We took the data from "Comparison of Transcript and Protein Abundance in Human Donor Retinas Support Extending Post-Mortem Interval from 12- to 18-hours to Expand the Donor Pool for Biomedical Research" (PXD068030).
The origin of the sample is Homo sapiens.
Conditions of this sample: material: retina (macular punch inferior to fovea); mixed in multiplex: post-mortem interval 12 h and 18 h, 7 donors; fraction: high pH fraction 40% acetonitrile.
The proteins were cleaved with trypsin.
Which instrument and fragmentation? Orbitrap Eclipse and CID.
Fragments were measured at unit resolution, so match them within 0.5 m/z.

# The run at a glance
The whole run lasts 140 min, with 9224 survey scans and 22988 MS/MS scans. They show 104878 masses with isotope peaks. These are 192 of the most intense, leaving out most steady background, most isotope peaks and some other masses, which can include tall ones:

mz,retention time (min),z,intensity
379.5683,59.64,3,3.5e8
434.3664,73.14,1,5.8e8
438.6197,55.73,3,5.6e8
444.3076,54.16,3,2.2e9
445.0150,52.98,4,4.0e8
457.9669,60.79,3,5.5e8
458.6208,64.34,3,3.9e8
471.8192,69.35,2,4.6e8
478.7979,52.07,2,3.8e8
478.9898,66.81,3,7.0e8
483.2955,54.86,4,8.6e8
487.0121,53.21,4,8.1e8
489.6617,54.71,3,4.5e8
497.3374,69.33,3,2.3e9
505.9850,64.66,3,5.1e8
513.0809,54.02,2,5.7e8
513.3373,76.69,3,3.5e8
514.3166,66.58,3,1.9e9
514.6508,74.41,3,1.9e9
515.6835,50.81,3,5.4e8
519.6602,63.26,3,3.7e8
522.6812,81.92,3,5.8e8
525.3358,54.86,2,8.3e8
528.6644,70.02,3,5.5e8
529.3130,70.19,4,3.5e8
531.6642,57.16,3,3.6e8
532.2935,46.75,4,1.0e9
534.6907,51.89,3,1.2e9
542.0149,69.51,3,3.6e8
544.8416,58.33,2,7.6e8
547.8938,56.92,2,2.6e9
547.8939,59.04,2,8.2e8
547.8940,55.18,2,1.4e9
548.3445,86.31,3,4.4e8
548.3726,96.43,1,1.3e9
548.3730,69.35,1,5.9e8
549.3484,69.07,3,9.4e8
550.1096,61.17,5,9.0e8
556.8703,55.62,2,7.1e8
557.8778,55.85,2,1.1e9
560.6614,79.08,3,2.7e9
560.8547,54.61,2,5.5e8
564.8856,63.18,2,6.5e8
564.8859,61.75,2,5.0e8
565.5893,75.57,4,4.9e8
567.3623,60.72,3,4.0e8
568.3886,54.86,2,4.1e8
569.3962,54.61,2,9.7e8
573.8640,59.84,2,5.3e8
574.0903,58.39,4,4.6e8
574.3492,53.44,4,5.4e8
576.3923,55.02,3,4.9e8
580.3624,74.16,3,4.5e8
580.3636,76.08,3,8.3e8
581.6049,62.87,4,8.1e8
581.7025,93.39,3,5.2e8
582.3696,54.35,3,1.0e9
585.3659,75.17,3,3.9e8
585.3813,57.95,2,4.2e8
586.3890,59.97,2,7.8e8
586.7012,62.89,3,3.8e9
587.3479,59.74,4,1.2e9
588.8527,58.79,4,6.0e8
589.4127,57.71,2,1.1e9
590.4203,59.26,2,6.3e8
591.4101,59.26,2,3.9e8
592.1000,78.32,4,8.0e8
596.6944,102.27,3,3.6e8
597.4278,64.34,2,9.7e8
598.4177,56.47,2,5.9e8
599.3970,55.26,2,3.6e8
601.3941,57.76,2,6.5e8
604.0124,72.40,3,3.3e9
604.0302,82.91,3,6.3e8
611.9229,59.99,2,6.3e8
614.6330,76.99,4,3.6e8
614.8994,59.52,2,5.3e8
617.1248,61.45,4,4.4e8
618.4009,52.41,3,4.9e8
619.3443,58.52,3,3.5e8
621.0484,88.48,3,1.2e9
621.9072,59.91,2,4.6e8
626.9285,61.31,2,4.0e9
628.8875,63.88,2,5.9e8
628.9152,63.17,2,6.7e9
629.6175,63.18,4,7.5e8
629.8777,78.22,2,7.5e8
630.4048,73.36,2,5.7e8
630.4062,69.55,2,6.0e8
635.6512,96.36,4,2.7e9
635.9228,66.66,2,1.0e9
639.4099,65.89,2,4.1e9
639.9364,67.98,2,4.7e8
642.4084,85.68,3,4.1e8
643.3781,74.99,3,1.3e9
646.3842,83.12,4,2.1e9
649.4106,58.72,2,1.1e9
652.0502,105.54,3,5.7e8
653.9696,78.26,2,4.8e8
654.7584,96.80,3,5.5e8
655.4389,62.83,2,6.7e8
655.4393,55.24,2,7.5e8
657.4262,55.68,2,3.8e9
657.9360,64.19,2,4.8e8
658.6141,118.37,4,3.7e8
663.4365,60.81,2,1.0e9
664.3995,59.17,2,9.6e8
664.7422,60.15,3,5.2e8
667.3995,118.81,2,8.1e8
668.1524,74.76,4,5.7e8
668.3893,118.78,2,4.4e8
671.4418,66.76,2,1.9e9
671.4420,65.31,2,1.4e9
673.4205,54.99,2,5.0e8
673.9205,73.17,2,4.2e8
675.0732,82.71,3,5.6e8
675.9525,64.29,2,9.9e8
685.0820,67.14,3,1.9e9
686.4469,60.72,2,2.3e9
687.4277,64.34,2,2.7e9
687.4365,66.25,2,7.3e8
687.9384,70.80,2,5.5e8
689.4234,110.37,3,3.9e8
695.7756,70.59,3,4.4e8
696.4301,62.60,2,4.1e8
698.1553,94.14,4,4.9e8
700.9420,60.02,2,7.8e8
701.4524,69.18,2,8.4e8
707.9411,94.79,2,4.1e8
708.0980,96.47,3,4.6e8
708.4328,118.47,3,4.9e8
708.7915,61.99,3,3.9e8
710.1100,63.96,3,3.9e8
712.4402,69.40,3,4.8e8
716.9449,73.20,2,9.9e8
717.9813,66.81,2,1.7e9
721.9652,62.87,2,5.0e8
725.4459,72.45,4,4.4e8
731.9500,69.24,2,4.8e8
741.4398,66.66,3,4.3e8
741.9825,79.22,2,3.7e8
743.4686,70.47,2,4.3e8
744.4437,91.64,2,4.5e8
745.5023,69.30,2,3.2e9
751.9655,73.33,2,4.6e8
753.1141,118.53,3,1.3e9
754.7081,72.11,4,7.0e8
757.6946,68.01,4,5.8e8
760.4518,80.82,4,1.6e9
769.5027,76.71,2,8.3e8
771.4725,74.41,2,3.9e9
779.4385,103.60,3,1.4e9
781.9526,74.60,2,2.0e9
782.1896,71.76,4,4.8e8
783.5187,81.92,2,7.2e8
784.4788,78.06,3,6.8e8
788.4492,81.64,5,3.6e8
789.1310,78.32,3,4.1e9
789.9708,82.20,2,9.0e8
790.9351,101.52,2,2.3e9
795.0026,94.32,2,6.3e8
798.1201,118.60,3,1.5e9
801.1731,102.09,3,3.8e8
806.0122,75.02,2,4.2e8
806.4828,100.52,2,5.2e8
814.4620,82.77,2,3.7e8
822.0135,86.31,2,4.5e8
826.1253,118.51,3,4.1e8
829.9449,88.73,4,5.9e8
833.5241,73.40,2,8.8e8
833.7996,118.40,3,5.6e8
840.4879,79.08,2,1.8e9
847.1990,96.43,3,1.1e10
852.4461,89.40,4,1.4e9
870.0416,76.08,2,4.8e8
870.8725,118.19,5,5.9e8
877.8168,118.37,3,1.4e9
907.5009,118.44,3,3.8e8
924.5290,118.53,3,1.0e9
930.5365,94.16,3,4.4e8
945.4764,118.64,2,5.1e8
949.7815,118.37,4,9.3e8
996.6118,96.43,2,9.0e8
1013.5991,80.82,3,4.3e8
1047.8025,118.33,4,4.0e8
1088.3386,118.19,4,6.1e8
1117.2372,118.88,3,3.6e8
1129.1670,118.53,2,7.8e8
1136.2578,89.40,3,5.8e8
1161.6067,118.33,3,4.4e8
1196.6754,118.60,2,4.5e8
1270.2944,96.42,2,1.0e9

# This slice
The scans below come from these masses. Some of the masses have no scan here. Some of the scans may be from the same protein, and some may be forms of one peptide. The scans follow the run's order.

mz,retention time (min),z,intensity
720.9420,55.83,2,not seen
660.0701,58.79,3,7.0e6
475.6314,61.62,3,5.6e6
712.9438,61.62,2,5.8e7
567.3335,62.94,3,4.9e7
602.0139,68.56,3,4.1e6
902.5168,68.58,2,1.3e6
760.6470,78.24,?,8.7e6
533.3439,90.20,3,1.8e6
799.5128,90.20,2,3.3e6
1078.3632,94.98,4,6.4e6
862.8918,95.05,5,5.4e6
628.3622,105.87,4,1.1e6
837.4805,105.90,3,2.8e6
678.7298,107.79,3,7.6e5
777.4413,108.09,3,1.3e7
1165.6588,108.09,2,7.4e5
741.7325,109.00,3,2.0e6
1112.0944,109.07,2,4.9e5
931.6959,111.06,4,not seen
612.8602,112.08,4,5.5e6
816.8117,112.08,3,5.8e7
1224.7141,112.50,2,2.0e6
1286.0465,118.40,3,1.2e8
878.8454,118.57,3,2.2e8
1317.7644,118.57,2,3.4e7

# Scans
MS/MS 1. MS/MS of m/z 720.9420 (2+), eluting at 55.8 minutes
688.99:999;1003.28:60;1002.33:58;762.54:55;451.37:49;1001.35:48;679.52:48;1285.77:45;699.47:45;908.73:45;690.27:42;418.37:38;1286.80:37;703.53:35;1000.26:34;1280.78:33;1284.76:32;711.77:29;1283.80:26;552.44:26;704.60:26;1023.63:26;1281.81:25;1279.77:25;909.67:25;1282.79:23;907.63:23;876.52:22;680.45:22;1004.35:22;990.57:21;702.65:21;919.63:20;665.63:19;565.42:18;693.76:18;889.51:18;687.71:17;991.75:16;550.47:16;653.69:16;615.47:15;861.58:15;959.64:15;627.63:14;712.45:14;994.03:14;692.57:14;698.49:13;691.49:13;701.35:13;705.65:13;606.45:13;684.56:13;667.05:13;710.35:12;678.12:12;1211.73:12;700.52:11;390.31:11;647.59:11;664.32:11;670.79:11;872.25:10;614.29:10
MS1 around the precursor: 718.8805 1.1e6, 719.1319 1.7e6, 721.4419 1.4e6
Peak annotations: 762.54 [y(4)], 451.37 [y(1)], 679.52 [b(3)], 418.37 [b(1)], 552.44 [y(2)], 1023.63 [y(6)], 876.52 [y(5)], 680.45 [b(3) M+1], 990.57 [b(6)], 991.75 [b(6) M+1]
Best match: (tmtpro)-LM(ox)NPLTK(tmtpro) (prob. 90%)

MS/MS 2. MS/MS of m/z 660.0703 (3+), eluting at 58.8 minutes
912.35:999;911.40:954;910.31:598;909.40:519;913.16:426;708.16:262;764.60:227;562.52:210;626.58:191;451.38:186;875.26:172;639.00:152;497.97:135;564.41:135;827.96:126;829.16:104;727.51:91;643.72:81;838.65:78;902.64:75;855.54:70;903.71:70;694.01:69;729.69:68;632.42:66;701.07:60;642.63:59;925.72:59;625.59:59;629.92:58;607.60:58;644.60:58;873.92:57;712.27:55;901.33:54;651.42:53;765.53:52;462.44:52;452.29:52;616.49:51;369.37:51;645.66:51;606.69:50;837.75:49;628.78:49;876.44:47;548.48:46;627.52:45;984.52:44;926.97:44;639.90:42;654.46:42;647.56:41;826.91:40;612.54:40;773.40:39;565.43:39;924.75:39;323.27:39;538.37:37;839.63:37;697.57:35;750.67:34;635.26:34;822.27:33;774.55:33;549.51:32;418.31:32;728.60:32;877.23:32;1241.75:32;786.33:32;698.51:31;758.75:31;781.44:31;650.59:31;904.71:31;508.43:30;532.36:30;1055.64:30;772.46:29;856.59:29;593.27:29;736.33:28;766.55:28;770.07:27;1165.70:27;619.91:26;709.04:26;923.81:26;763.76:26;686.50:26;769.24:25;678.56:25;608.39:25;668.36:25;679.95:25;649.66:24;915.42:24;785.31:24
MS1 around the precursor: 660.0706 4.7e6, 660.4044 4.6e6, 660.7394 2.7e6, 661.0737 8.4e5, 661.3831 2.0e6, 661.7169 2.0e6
Peak annotations: 708.16 [b(6)++], 764.60 [b(7)++], 562.52 [b(4)++], 626.58 [b(5)++], 451.38 [y(1)], 497.97 [b(3)++], 564.41 [y(2)], 727.51 [y(3)], 855.54 [y(4)], 452.29 [y(1) M+1], 984.52 [y(5)], 565.43 [y(2) M+1], 728.60 [y(3) M+1], 1241.75 [y(7)], 1055.64 [y(6)], 856.59 [y(4) M+1]
Best match: (tmtpro)-K(tmtpro)WAEQYLK(tmtpro) (prob. 99%)

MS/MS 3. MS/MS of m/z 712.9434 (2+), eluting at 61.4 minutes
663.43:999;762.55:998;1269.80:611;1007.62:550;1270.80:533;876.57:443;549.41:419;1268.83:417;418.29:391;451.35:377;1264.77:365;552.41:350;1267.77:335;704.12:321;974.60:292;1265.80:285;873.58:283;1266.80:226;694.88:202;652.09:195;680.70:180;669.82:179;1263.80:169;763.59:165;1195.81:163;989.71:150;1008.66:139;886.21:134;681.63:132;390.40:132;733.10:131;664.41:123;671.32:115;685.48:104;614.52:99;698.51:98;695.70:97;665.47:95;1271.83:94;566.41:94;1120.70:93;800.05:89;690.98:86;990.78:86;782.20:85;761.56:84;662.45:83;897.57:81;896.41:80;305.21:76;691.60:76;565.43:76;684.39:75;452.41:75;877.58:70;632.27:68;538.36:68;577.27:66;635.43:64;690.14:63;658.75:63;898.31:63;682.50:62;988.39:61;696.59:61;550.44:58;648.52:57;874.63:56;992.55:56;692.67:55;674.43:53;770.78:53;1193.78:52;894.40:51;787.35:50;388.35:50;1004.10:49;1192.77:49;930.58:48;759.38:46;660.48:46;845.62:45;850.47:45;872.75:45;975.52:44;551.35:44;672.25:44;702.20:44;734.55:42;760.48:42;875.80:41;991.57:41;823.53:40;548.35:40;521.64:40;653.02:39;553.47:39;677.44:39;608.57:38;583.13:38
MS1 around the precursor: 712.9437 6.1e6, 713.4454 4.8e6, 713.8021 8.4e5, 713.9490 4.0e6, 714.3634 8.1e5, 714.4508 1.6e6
Against scan 1, the neutral mass is about 16.00 Da lighter. Recurring here: scan 1's b(1), y(1), y(2), y(4) and y(5). Shifted by that mass: that scan's b(3) to 663.43, b(6) to 974.60, y(6) to 1007.62.
Peak annotations: 663.43 [b(3)], 762.55 [y(4)], 1007.62 [y(6)], 876.57 [y(5)], 549.41 [b(2)], 418.29 [b(1)], 451.35 [y(1)], 552.41 [y(2)], 704.12 [prec-H2O++], 974.60 [b(6)], 873.58 [b(5)], 763.59 [y(4) M+1], 1008.66 [y(6) M+1], 390.40 [a(1)], 664.41 [b(3) M+1], 665.47 [y(3)], 452.41 [y(1) M+1], 877.58 [y(5) M+1], 635.43 [a(3)], 550.44 [b(2) M+1], 648.52 [y(3)-NH3], 874.63 [b(5) M+1], 975.52 [b(6) M+1], 760.48 [b(4)], 553.47 [y(2) M+1]
Best match: (tmtpro)-LMNPLTK(tmtpro) (prob. 98%)

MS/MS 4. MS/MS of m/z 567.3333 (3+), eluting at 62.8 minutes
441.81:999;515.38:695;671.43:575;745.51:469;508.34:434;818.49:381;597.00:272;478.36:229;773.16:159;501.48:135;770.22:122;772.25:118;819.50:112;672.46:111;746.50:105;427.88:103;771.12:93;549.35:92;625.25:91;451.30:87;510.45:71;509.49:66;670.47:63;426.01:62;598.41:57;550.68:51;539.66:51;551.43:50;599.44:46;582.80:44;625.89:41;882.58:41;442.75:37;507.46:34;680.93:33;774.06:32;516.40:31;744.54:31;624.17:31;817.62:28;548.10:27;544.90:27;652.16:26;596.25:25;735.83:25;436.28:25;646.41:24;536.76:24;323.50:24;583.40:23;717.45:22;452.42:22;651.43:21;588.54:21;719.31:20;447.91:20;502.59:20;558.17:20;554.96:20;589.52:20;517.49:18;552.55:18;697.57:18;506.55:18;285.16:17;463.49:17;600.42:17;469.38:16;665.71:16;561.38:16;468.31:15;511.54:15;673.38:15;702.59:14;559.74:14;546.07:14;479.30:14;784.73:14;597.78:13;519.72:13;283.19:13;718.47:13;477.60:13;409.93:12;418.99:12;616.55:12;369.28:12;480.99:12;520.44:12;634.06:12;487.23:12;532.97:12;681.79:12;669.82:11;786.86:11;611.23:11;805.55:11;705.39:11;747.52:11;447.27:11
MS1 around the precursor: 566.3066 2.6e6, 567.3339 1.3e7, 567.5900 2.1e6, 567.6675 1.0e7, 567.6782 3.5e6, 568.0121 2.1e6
Peak annotations: 441.81 [b(5)++], 515.38 [b(6)++], 671.43 [y(3)], 745.51 [b(4)], 508.34 [y(2)], 818.49 [y(4)], 597.00 [b(7)++], 478.36 [y(5)++], 819.50 [y(4) M+1], 672.46 [y(3) M+1], 746.50 [b(4) M+1], 549.35 [b(2)], 625.25 [b(8)++], 451.30 [y(1)], 509.49 [y(2) M+1], 882.58 [b(5)], 436.28 [b(1)], 646.41 [b(3)], 452.42 [y(1) M+1]
Best match: (tmtpro)-MLPVHFYGK(tmtpro) (prob. 99%)

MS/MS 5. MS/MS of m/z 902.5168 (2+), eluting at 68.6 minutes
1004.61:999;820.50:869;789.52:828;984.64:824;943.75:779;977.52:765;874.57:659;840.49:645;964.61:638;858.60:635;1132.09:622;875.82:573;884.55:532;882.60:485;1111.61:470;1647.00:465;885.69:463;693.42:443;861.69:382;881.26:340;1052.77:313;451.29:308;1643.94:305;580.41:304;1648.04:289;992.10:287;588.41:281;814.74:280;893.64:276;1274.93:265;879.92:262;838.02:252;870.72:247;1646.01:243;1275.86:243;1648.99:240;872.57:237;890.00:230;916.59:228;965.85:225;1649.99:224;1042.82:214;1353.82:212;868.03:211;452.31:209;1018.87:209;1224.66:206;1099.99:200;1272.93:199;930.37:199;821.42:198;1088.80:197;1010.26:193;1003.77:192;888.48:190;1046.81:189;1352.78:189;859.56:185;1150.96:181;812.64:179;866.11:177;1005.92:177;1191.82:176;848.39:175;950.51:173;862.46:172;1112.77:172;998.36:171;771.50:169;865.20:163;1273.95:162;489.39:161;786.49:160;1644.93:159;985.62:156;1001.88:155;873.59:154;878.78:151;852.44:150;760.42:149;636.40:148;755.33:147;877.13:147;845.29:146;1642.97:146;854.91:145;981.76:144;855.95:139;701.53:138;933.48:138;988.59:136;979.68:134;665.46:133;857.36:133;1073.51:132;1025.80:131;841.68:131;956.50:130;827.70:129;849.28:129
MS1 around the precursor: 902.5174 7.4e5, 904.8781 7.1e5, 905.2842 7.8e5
Peak annotations: 820.50 [y(5)], 984.64 [b(6)], 840.49 [b(4)], 964.61 [y(7)], 1111.61 [y(8)], 693.42 [b(3)], 451.29 [y(1)], 580.41 [b(2)], 893.64 [prec-H2O++], 1353.82 [b(10)], 452.31 [b(1)], 1224.66 [y(9)], 821.42 [y(5) M+1], 1352.78 [y(10)], 1112.77 [y(8) M+1], 985.62 [b(6) M+1], 636.40 [y(3)], 665.46 [a(3)], 841.68 [b(4) M+1]
Best match: (tmtpro)-FQLFGSPSGQK(tmtpro) (prob. 99%)

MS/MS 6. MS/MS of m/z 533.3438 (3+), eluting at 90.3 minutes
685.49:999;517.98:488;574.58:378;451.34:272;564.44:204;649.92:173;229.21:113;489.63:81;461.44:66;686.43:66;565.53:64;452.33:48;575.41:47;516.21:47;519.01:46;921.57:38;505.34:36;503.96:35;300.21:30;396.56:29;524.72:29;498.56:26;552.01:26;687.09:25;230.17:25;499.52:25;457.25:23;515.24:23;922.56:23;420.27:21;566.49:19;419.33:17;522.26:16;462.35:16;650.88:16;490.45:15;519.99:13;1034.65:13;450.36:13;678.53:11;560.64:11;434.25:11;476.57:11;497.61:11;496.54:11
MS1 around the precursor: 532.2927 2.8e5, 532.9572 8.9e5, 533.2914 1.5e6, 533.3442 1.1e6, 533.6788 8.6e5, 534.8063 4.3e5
Peak annotations: 574.58 [b(7)++], 451.34 [y(1)], 564.44 [y(2)], 452.33 [y(1) M+1], 921.57 [b(5)], 396.56 [y(4)++], 922.56 [b(5) M+1], 1034.65 [b(6)]
Best match: (tmtpro)-LFLENLIK(tmtpro) (prob. 90%)

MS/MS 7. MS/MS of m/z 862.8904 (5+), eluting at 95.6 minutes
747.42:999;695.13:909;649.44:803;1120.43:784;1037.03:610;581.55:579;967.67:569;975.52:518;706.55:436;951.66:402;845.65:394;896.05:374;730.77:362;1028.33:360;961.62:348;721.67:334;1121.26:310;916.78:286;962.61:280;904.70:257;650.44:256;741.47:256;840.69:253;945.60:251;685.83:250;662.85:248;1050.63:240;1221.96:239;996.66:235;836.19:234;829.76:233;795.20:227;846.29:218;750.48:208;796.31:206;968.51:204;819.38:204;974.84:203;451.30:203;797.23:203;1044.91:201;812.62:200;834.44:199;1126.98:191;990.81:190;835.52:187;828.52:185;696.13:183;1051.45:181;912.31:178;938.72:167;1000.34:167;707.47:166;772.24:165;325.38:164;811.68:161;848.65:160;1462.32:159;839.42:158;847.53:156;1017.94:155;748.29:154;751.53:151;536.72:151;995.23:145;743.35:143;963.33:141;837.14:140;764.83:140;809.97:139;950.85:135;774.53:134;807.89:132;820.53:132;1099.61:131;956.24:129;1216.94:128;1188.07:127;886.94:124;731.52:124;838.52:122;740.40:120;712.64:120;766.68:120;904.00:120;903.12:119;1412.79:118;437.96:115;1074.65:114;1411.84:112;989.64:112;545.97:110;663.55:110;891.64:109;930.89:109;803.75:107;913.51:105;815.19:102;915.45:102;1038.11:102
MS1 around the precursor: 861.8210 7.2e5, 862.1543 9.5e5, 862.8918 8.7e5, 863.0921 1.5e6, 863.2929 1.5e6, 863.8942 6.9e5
Peak annotations: 695.13 [y(10)++], 649.44 [y(3)], 1120.43 [b(16)++], 1037.03 [y(17)++], 581.55 [b(9)++], 967.67 [y(22)+++], 706.55 [b(11)++], 845.65 [y(13)++], 730.77 [y(11)++], 961.62 [b(7)], 650.44 [y(3) M+1], 750.48 [y(4)], 451.30 [y(1)], 938.72 [y(15)++], 325.38 [y(3)++], 1412.79 [b(11) M+1], 1411.84 [b(11)]
Best match: (tmtpro)-LAGAWASEAYSPQGLK(tmtpro)PVVSTEAPPIIFATPTK(tmtpro) (prob. 99%)

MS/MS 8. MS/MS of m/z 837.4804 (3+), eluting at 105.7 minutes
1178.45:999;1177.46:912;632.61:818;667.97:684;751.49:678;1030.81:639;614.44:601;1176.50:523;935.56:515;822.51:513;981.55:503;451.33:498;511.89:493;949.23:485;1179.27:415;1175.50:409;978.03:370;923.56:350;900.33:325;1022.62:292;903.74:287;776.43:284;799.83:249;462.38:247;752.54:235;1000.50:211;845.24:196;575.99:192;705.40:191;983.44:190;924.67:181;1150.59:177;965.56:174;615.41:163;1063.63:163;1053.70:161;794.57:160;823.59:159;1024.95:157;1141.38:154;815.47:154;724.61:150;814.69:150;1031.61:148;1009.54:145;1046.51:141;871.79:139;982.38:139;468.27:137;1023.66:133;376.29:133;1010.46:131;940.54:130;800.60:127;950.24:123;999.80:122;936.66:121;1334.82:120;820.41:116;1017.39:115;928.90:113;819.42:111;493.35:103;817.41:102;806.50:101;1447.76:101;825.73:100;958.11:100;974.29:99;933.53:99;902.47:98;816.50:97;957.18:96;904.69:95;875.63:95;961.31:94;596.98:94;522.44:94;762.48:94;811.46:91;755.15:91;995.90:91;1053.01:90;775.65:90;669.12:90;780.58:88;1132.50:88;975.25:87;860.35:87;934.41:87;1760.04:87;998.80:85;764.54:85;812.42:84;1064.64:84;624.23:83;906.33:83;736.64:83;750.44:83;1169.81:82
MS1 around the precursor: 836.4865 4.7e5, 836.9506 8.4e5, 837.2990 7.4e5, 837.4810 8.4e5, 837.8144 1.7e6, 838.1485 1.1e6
Peak annotations: 632.61 [b(9)++], 667.97 [b(10)++], 751.49 [y(3)], 1030.81 [b(16)++], 614.44 [y(2)], 935.56 [y(5)], 822.51 [y(4)], 451.33 [y(1)], 511.89 [b(7)++], 949.23 [b(15)++], 923.56 [b(6)], 1022.62 [b(7)], 903.74 [y(13)++], 776.43 [b(5)], 752.54 [y(3) M+1], 845.24 [b(13)++], 575.99 [b(8)++], 705.40 [b(4)], 924.67 [b(6) M+1], 1150.59 [b(8)], 615.41 [y(2) M+1], 1063.63 [y(6)], 794.57 [y(11)++], 823.59 [y(4) M+1], 724.61 [b(11)++], 1009.54 [y(15)++], 468.27 [y(5)++], 1023.66 [b(7) M+1], 376.29 [y(3)++], 936.66 [y(5) M+1], 1334.82 [b(10)], 493.35 [b(2)], 1447.76 [b(11)], 961.31 [y(14)++], 1760.04 [b(14)], 1064.64 [y(6) M+1]
Best match: (tmtpro)-TSPDAFVQLALQLAHYK(tmtpro) (prob. 99%)

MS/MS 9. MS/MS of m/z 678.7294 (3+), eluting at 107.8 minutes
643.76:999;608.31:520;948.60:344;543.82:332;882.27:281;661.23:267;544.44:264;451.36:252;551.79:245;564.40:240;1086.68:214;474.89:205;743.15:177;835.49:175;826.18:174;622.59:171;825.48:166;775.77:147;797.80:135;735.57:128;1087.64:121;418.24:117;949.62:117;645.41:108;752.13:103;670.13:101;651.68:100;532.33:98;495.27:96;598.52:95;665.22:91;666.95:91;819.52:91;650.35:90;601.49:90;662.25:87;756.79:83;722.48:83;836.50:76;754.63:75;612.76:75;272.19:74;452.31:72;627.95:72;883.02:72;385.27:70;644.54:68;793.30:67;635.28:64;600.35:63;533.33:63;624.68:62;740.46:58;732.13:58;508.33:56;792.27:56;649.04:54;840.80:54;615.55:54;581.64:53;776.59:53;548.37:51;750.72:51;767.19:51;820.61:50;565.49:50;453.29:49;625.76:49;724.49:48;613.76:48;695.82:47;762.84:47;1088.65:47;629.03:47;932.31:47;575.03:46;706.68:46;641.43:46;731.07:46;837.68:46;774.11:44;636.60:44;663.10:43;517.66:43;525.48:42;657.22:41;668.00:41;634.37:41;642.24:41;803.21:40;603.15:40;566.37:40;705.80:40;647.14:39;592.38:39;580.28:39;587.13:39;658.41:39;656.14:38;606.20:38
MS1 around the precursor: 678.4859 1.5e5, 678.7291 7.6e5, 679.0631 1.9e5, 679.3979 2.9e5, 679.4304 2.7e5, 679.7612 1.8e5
Peak annotations: 608.31 [b(9)++], 948.60 [b(6)], 543.82 [y(10)++], 882.27 [b(14)++], 551.79 [b(8)++], 1086.68 [y(10)], 743.15 [b(12)-H2O++], 835.49 [b(5)], 825.48 [b(13)++], 1087.64 [y(10) M+1], 949.62 [b(6) M+1], 645.41 [y(5)], 752.13 [b(12)++], 532.33 [y(4)], 495.27 [y(9)++], 665.22 [b(3)], 819.52 [y(7)], 722.48 [b(4)], 836.50 [b(5) M+1], 272.19 [y(2)], 385.27 [y(3)], 820.61 [y(7) M+1]
Best match: (tmtpro)-SLC(cam)GIIPGLSSIFLPR (prob. 99%)

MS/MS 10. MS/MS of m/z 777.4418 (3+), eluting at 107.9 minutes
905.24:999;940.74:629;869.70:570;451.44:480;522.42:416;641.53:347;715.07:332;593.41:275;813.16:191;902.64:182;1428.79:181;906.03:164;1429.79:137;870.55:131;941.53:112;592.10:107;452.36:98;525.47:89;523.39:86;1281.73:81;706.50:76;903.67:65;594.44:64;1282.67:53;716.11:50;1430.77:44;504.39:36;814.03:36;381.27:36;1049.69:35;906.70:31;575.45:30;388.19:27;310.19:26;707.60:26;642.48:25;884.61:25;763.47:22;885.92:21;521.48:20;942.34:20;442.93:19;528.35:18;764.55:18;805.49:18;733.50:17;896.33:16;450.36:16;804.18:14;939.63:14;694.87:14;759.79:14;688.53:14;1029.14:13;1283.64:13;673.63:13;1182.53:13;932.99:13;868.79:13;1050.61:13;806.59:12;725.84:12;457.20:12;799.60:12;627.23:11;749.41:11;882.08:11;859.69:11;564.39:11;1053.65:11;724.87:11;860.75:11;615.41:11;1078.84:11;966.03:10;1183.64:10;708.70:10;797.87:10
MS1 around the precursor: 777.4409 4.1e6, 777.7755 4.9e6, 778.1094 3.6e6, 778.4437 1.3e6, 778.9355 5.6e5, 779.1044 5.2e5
Peak annotations: 905.24 [b(12)++], 940.74 [b(13)++], 869.70 [b(11)++], 451.44 [y(1)], 522.42 [y(2)], 641.53 [b(7)++], 715.07 [b(8)++], 593.41 [y(3)], 813.16 [b(10)++], 902.64 [y(6)], 1428.79 [b(8)], 1429.79 [b(8) M+1], 592.10 [b(6)++], 452.36 [y(1) M+1], 525.47 [y(7)++], 523.39 [y(2) M+1], 1281.73 [b(7)], 706.50 [y(4)], 903.67 [y(6) M+1], 594.44 [y(3) M+1], 1282.67 [b(7) M+1], 504.39 [y(2)-H2O], 1049.69 [y(7)], 707.60 [y(4) M+1], 884.61 [y(6)-H2O], 763.47 [b(9)++], 1050.61 [y(7) M+1]
Best match: (tmtpro)-YFYFQEVFPVLAAK(tmtpro) (prob. 99%)

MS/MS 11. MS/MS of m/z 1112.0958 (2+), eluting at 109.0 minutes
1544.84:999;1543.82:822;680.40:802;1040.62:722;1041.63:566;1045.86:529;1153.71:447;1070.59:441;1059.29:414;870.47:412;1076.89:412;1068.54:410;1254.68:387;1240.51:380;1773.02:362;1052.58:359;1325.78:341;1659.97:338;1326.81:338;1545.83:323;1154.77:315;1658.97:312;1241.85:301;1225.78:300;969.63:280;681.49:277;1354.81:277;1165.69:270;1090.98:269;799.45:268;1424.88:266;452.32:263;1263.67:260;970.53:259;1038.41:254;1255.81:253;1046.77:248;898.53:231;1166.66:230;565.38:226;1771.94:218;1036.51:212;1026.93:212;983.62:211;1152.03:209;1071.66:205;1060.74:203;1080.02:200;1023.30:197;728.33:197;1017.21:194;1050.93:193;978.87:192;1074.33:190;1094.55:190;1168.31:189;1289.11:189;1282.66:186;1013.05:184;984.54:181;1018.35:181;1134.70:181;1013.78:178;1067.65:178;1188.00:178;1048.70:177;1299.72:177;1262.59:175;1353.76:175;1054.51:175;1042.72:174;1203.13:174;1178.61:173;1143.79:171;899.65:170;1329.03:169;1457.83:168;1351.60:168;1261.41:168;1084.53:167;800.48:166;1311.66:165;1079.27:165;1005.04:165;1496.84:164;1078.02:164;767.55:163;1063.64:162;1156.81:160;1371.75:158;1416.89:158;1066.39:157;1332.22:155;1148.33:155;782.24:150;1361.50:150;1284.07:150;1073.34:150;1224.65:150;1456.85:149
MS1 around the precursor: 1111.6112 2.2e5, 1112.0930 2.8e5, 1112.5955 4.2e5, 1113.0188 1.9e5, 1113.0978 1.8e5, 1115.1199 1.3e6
Peak annotations: 1543.82 [y(15)], 680.40 [b(3)], 1040.62 [y(10)], 1041.63 [y(10) M+1], 1153.71 [y(11)], 1070.59 [b(7)], 870.47 [y(8)], 1254.68 [y(12)], 1052.58 [b(7)-H2O], 1325.78 [y(13)], 1326.81 [y(13) M+1], 1154.77 [y(11) M+1], 1658.97 [b(13) or y(16)], 969.63 [b(6)], 681.49 [b(3) M+1], 1165.69 [b(8)-H2O], 799.45 [y(7)], 1424.88 [b(11)], 452.32 [b(1)], 1255.81 [y(12) M+1], 898.53 [b(5)], 1166.66 [b(8)-H2O M+1], 565.38 [y(5) or b(2)], 1771.94 [y(17)], 983.62 [y(9)], 1071.66 [b(7) M+1], 728.33 [y(6)], 1353.76 [b(10)], 899.65 [b(5) M+1], 1457.83 [y(14) M+1], 800.48 [y(7) M+1], 767.55 [b(4)], 1456.85 [y(14)]
Best match: (tmtpro)-FLDSMATLGLAAYGYGIR (prob. 99%)

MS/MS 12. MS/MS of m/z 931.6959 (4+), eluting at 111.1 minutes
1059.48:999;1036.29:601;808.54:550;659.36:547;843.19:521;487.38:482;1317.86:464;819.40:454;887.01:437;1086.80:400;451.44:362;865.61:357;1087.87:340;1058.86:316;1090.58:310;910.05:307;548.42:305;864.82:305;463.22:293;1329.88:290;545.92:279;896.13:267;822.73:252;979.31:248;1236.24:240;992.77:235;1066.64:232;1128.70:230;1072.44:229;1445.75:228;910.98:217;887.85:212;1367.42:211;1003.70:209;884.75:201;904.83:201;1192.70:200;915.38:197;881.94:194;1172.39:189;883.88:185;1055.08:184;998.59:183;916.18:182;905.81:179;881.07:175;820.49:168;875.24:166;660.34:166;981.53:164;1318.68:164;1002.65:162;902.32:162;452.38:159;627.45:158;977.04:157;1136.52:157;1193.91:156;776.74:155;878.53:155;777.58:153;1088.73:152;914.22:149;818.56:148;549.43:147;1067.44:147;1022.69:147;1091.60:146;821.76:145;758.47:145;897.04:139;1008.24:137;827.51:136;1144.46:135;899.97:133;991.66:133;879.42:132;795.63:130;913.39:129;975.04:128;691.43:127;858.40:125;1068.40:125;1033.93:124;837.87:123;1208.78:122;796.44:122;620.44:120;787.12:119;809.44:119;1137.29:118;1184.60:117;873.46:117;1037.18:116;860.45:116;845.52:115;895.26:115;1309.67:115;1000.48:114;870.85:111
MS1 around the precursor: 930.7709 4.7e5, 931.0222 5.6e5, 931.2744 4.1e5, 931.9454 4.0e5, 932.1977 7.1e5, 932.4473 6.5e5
Peak annotations: 1036.29 [b(17)++], 808.54 [b(13)++], 659.36 [y(5)], 1317.86 [y(21)++], 819.40 [y(6)], 1086.80 [b(18)++], 1090.58 [b(9)], 463.22 [y(3)], 1329.88 [b(22)++], 979.31 [y(7)], 1236.24 [y(20)++], 1128.70 [y(18)++], 1192.70 [y(19)++], 915.38 [b(15)++], 1055.08 [y(17)++], 998.59 [y(16)++], 820.49 [y(6) M+1], 660.34 [y(5) M+1], 1091.60 [b(9) M+1], 827.51 [y(13)++], 691.43 [b(4)], 1208.78 [b(20)++], 620.44 [b(3)]
Best match: (tmtpro)-AMLAGATAVYSQFITQLTDENQSC(cam)C(cam)PVC(cam)QR (prob. 99%)

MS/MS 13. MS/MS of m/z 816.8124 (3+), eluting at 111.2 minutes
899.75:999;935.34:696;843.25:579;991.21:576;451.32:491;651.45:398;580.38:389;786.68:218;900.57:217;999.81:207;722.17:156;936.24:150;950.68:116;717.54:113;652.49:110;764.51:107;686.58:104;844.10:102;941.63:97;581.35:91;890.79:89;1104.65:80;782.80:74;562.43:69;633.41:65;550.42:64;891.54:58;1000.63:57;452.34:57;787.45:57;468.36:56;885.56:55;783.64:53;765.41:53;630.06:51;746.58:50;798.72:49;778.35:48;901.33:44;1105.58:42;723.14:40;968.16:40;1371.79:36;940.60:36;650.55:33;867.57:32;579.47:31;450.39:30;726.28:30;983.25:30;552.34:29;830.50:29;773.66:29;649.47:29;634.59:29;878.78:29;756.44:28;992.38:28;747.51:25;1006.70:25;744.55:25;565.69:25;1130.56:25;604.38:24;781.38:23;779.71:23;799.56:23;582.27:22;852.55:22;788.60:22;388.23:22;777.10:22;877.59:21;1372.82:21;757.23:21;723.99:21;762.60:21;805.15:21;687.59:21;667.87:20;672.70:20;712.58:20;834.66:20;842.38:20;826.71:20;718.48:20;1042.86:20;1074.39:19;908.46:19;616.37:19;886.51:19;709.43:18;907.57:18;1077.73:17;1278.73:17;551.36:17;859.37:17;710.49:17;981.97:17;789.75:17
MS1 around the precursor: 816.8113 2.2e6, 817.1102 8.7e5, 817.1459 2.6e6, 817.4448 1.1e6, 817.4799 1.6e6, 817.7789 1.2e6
Peak annotations: 899.75 [b(13)++], 935.34 [b(14)++], 843.25 [b(12)++], 451.32 [y(1)], 651.45 [y(3)], 580.38 [y(2)], 786.68 [b(11)++], 999.81 [b(15)++], 722.17 [b(10)++], 717.54 [b(3)], 652.49 [y(3) M+1], 764.51 [y(4)], 686.58 [b(9)++], 581.35 [y(2) M+1], 890.79 [b(13)-H2O++], 1104.65 [b(6)], 633.41 [y(3)-H2O], 452.34 [y(1) M+1], 765.41 [y(4) M+1], 1105.58 [b(6) M+1], 1371.79 [b(9)], 830.50 [b(4)], 634.59 [y(3)-H2O M+1], 1006.70 [y(6)], 604.38 [b(2)], 877.59 [y(5)], 1372.82 [b(9) M+1], 718.48 [b(3) M+1]
Best match: (tmtpro)-WLLLC(cam)NPGLAELIAEK(tmtpro) (prob. 99%)

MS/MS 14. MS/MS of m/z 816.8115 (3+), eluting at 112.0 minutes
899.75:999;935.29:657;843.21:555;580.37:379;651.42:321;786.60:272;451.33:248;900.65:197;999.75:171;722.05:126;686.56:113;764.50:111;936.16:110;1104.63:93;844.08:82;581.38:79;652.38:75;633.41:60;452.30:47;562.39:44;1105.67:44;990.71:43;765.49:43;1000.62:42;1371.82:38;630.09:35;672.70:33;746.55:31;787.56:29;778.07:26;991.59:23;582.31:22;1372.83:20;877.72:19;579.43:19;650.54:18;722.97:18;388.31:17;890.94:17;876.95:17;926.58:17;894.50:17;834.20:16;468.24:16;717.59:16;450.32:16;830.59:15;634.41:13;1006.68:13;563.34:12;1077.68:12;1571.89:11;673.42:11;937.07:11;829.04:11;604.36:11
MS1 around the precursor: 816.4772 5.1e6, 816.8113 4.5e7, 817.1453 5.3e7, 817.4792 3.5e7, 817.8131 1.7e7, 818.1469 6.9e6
The same precursor as scan 13. The peaks in common include scan 13's b(12)++, b(13)++, b(14)++, b(15)++, y(1), y(2), y(3) and y(4).
Peak annotations: 899.75 [b(13)++], 935.29 [b(14)++], 843.21 [b(12)++], 580.37 [y(2)], 651.42 [y(3)], 786.60 [b(11)++], 451.33 [y(1)], 999.75 [b(15)++], 722.05 [b(10)++], 686.56 [b(9)++], 764.50 [y(4)], 1104.63 [b(6)], 581.38 [y(2) M+1], 652.38 [y(3) M+1], 633.41 [y(3)-H2O], 452.30 [y(1) M+1], 562.39 [y(2)-H2O], 1105.67 [b(6) M+1], 765.49 [y(4) M+1], 1371.82 [b(9)], 630.09 [b(8)++], 746.55 [y(4)-H2O], 1372.83 [b(9) M+1], 830.59 [b(4)], 634.41 [y(3)-H2O M+1], 563.34 [y(2)-H2O M+1], 1077.68 [y(7)], 1571.89 [b(11)], 604.36 [b(2)]
Best match: (tmtpro)-WLLLC(cam)NPGLAELIAEK(tmtpro) (prob. 99%)

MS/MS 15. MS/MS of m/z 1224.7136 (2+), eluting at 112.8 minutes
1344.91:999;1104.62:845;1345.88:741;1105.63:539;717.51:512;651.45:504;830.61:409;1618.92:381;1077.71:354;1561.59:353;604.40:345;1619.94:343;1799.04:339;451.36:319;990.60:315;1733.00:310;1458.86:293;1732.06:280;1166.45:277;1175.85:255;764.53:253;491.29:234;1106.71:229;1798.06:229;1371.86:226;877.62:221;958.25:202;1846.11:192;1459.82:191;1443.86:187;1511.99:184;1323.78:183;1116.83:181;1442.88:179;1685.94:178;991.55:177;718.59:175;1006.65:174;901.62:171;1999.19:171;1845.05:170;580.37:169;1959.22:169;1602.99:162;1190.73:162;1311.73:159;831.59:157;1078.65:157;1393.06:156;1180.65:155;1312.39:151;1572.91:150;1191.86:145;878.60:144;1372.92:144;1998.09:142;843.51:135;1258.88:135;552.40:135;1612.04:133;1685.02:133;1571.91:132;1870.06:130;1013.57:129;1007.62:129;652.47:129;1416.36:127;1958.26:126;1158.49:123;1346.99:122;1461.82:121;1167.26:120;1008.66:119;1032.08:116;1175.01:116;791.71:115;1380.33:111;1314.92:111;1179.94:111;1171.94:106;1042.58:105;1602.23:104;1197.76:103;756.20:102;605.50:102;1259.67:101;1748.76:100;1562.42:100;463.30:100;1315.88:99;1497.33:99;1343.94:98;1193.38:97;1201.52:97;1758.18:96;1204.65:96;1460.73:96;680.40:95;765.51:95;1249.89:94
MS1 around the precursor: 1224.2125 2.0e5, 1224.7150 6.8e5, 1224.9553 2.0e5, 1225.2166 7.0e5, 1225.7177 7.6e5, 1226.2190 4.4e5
The same neutral mass as scan 14, at another charge. Shared peaks include scan 14's b(6), b(9), b(11), y(1), y(2), y(3), y(4) and y(7).
Peak annotations: 1344.91 [y(10)], 1104.62 [b(6)], 1345.88 [y(10) M+1], 1105.63 [b(6) M+1], 717.51 [b(3)], 651.45 [y(3)], 830.61 [b(4)], 1618.92 [y(12)], 1077.71 [y(7)], 604.40 [b(2)], 1619.94 [y(12) M+1], 451.36 [y(1)], 990.60 [b(5)], 1733.00 [y(13) M+1], 1458.86 [y(11)], 1732.06 [y(13)], 764.53 [y(4)], 491.29 [b(1)], 1798.06 [b(13)], 1371.86 [b(9)], 877.62 [y(5)], 1846.11 [y(14) M+1], 1459.82 [y(11) M+1], 1443.86 [b(10) M+1], 1442.88 [b(10)], 991.55 [b(5) M+1], 718.59 [b(3) M+1], 1006.65 [y(6)], 1999.19 [b(15) M+1], 1845.05 [y(14)], 580.37 [y(2)], 1959.22 [y(15) M+1], 1190.73 [y(8)], 831.59 [b(4) M+1], 1078.65 [y(7) M+1], 1572.91 [b(11) M+1], 1191.86 [y(8) M+1], 878.60 [y(5) M+1], 1372.92 [b(9) M+1], 1998.09 [b(15)], 1258.88 [b(8)], 1685.02 [b(12)], 1571.91 [b(11)], 1007.62 [y(6) M+1], 652.47 [y(3) M+1], 1958.26 [y(15)], 605.50 [b(2) M+1], 463.30 [a(1)], 765.51 [y(4) M+1]
Best match: (tmtpro)-WLLLC(cam)NPGLAELIAEK(tmtpro) (prob. 99%)

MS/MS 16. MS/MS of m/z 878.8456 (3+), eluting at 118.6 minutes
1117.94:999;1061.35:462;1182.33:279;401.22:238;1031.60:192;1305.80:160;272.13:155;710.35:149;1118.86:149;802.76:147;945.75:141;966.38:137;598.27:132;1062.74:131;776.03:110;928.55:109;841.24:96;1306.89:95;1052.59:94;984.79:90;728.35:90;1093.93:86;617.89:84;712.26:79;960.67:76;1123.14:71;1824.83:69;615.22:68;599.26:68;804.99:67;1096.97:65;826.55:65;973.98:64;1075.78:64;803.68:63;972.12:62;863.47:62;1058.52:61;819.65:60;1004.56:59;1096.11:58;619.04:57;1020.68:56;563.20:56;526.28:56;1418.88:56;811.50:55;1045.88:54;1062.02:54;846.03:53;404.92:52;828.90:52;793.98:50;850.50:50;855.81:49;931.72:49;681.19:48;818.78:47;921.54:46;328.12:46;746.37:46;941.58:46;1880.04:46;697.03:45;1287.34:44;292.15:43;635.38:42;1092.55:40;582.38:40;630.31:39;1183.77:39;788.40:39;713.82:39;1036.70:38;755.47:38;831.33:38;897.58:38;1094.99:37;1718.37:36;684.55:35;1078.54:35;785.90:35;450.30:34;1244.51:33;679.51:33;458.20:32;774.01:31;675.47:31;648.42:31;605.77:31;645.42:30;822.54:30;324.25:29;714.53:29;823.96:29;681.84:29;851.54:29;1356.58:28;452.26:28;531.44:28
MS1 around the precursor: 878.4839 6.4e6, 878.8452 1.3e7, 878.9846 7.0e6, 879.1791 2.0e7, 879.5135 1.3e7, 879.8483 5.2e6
Peak annotations: 1117.94 [b(17)++], 1061.35 [b(16)++], 1182.33 [b(18)++], 401.22 [y(3)], 1031.60 [y(8)], 1305.80 [b(9)], 272.13 [y(2)], 710.35 [b(10)++], 802.76 [b(12)++], 1306.89 [b(9) M+1], 1052.59 [b(16)-H2O++ or b(16)-NH3++], 1004.56 [b(15)++], 1418.88 [b(10)], 921.54 [b(5)], 1880.04 [b(14)], 1036.70 [b(6)], 755.47 [y(6)], 774.01 [b(11)++]
Best match: (tmtpro)-YQVLLDGLVLQGLYQLLEPR (prob. 90%)

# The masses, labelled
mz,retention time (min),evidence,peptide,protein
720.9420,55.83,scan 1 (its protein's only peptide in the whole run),(tmtpro)-LM(ox)NPLTK(tmtpro),SLC17A7 (rests on one peptide)
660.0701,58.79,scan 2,(tmtpro)-K(tmtpro)WAEQYLK(tmtpro),ERP29
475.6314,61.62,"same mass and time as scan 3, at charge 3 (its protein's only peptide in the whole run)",(tmtpro)-LMNPLTK(tmtpro),SLC17A7 (rests on one peptide)
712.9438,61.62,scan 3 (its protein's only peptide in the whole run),(tmtpro)-LMNPLTK(tmtpro),SLC17A7 (rests on one peptide)
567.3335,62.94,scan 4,(tmtpro)-MLPVHFYGK(tmtpro),PYGL
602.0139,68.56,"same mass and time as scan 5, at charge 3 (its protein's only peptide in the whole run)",(tmtpro)-FQLFGSPSGQK(tmtpro),LTF (rests on one peptide)
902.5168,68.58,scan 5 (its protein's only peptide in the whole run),(tmtpro)-FQLFGSPSGQK(tmtpro),LTF (rests on one peptide)
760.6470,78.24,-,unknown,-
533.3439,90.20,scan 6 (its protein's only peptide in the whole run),(tmtpro)-LFLENLIK(tmtpro),DGAT1 (rests on one peptide)
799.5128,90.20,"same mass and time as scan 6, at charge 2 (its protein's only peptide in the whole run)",(tmtpro)-LFLENLIK(tmtpro),DGAT1 (rests on one peptide)
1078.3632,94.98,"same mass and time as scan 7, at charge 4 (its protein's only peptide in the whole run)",(tmtpro)-LAGAWASEAYSPQGLK(tmtpro)PVVSTEAPPIIFATPTK(tmtpro),COX7A2L (rests on one peptide)
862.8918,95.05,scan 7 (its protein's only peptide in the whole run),(tmtpro)-LAGAWASEAYSPQGLK(tmtpro)PVVSTEAPPIIFATPTK(tmtpro),COX7A2L (rests on one peptide)
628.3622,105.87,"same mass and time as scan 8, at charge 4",(tmtpro)-TSPDAFVQLALQLAHYK(tmtpro),CPT1A
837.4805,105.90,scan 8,(tmtpro)-TSPDAFVQLALQLAHYK(tmtpro),CPT1A
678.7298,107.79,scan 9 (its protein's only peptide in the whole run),(tmtpro)-SLC(cam)GIIPGLSSIFLPR,SLC30A6 (rests on one peptide)
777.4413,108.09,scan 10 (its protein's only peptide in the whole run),(tmtpro)-YFYFQEVFPVLAAK(tmtpro),PDCD6IP (rests on one peptide)
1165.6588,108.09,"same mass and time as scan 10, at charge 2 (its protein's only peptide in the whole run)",(tmtpro)-YFYFQEVFPVLAAK(tmtpro),PDCD6IP (rests on one peptide)
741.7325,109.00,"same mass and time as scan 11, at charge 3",(tmtpro)-FLDSMATLGLAAYGYGIR,PYGL (or a close relative)
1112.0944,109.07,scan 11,(tmtpro)-FLDSMATLGLAAYGYGIR,PYGL (or a close relative)
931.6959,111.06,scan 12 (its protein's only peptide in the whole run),(tmtpro)-AMLAGATAVYSQFITQLTDENQSC(cam)C(cam)PVC(cam)QR,RAD50 (rests on one peptide)
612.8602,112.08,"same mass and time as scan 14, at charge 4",(tmtpro)-WLLLC(cam)NPGLAELIAEK(tmtpro),PYGL
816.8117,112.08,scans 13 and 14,(tmtpro)-WLLLC(cam)NPGLAELIAEK(tmtpro),PYGL
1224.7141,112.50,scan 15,(tmtpro)-WLLLC(cam)NPGLAELIAEK(tmtpro),PYGL
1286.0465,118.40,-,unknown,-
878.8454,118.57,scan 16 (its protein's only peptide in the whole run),(tmtpro)-YQVLLDGLVLQGLYQLLEPR,ATP6V1E1 (rests on one peptide)
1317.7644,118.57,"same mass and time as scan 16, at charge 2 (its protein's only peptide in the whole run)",(tmtpro)-YQVLLDGLVLQGLYQLLEPR,ATP6V1E1 (rests on one peptide)

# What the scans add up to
- Scans 4, 11, 13, 14 and 15: 3 peptides of Glycogen phosphorylase, liver form (PYGL, P06737). These scans cover residues 144-161, 198-206 and 492-507 of its 847 residues. 1 of the peptides could also come from a close relative.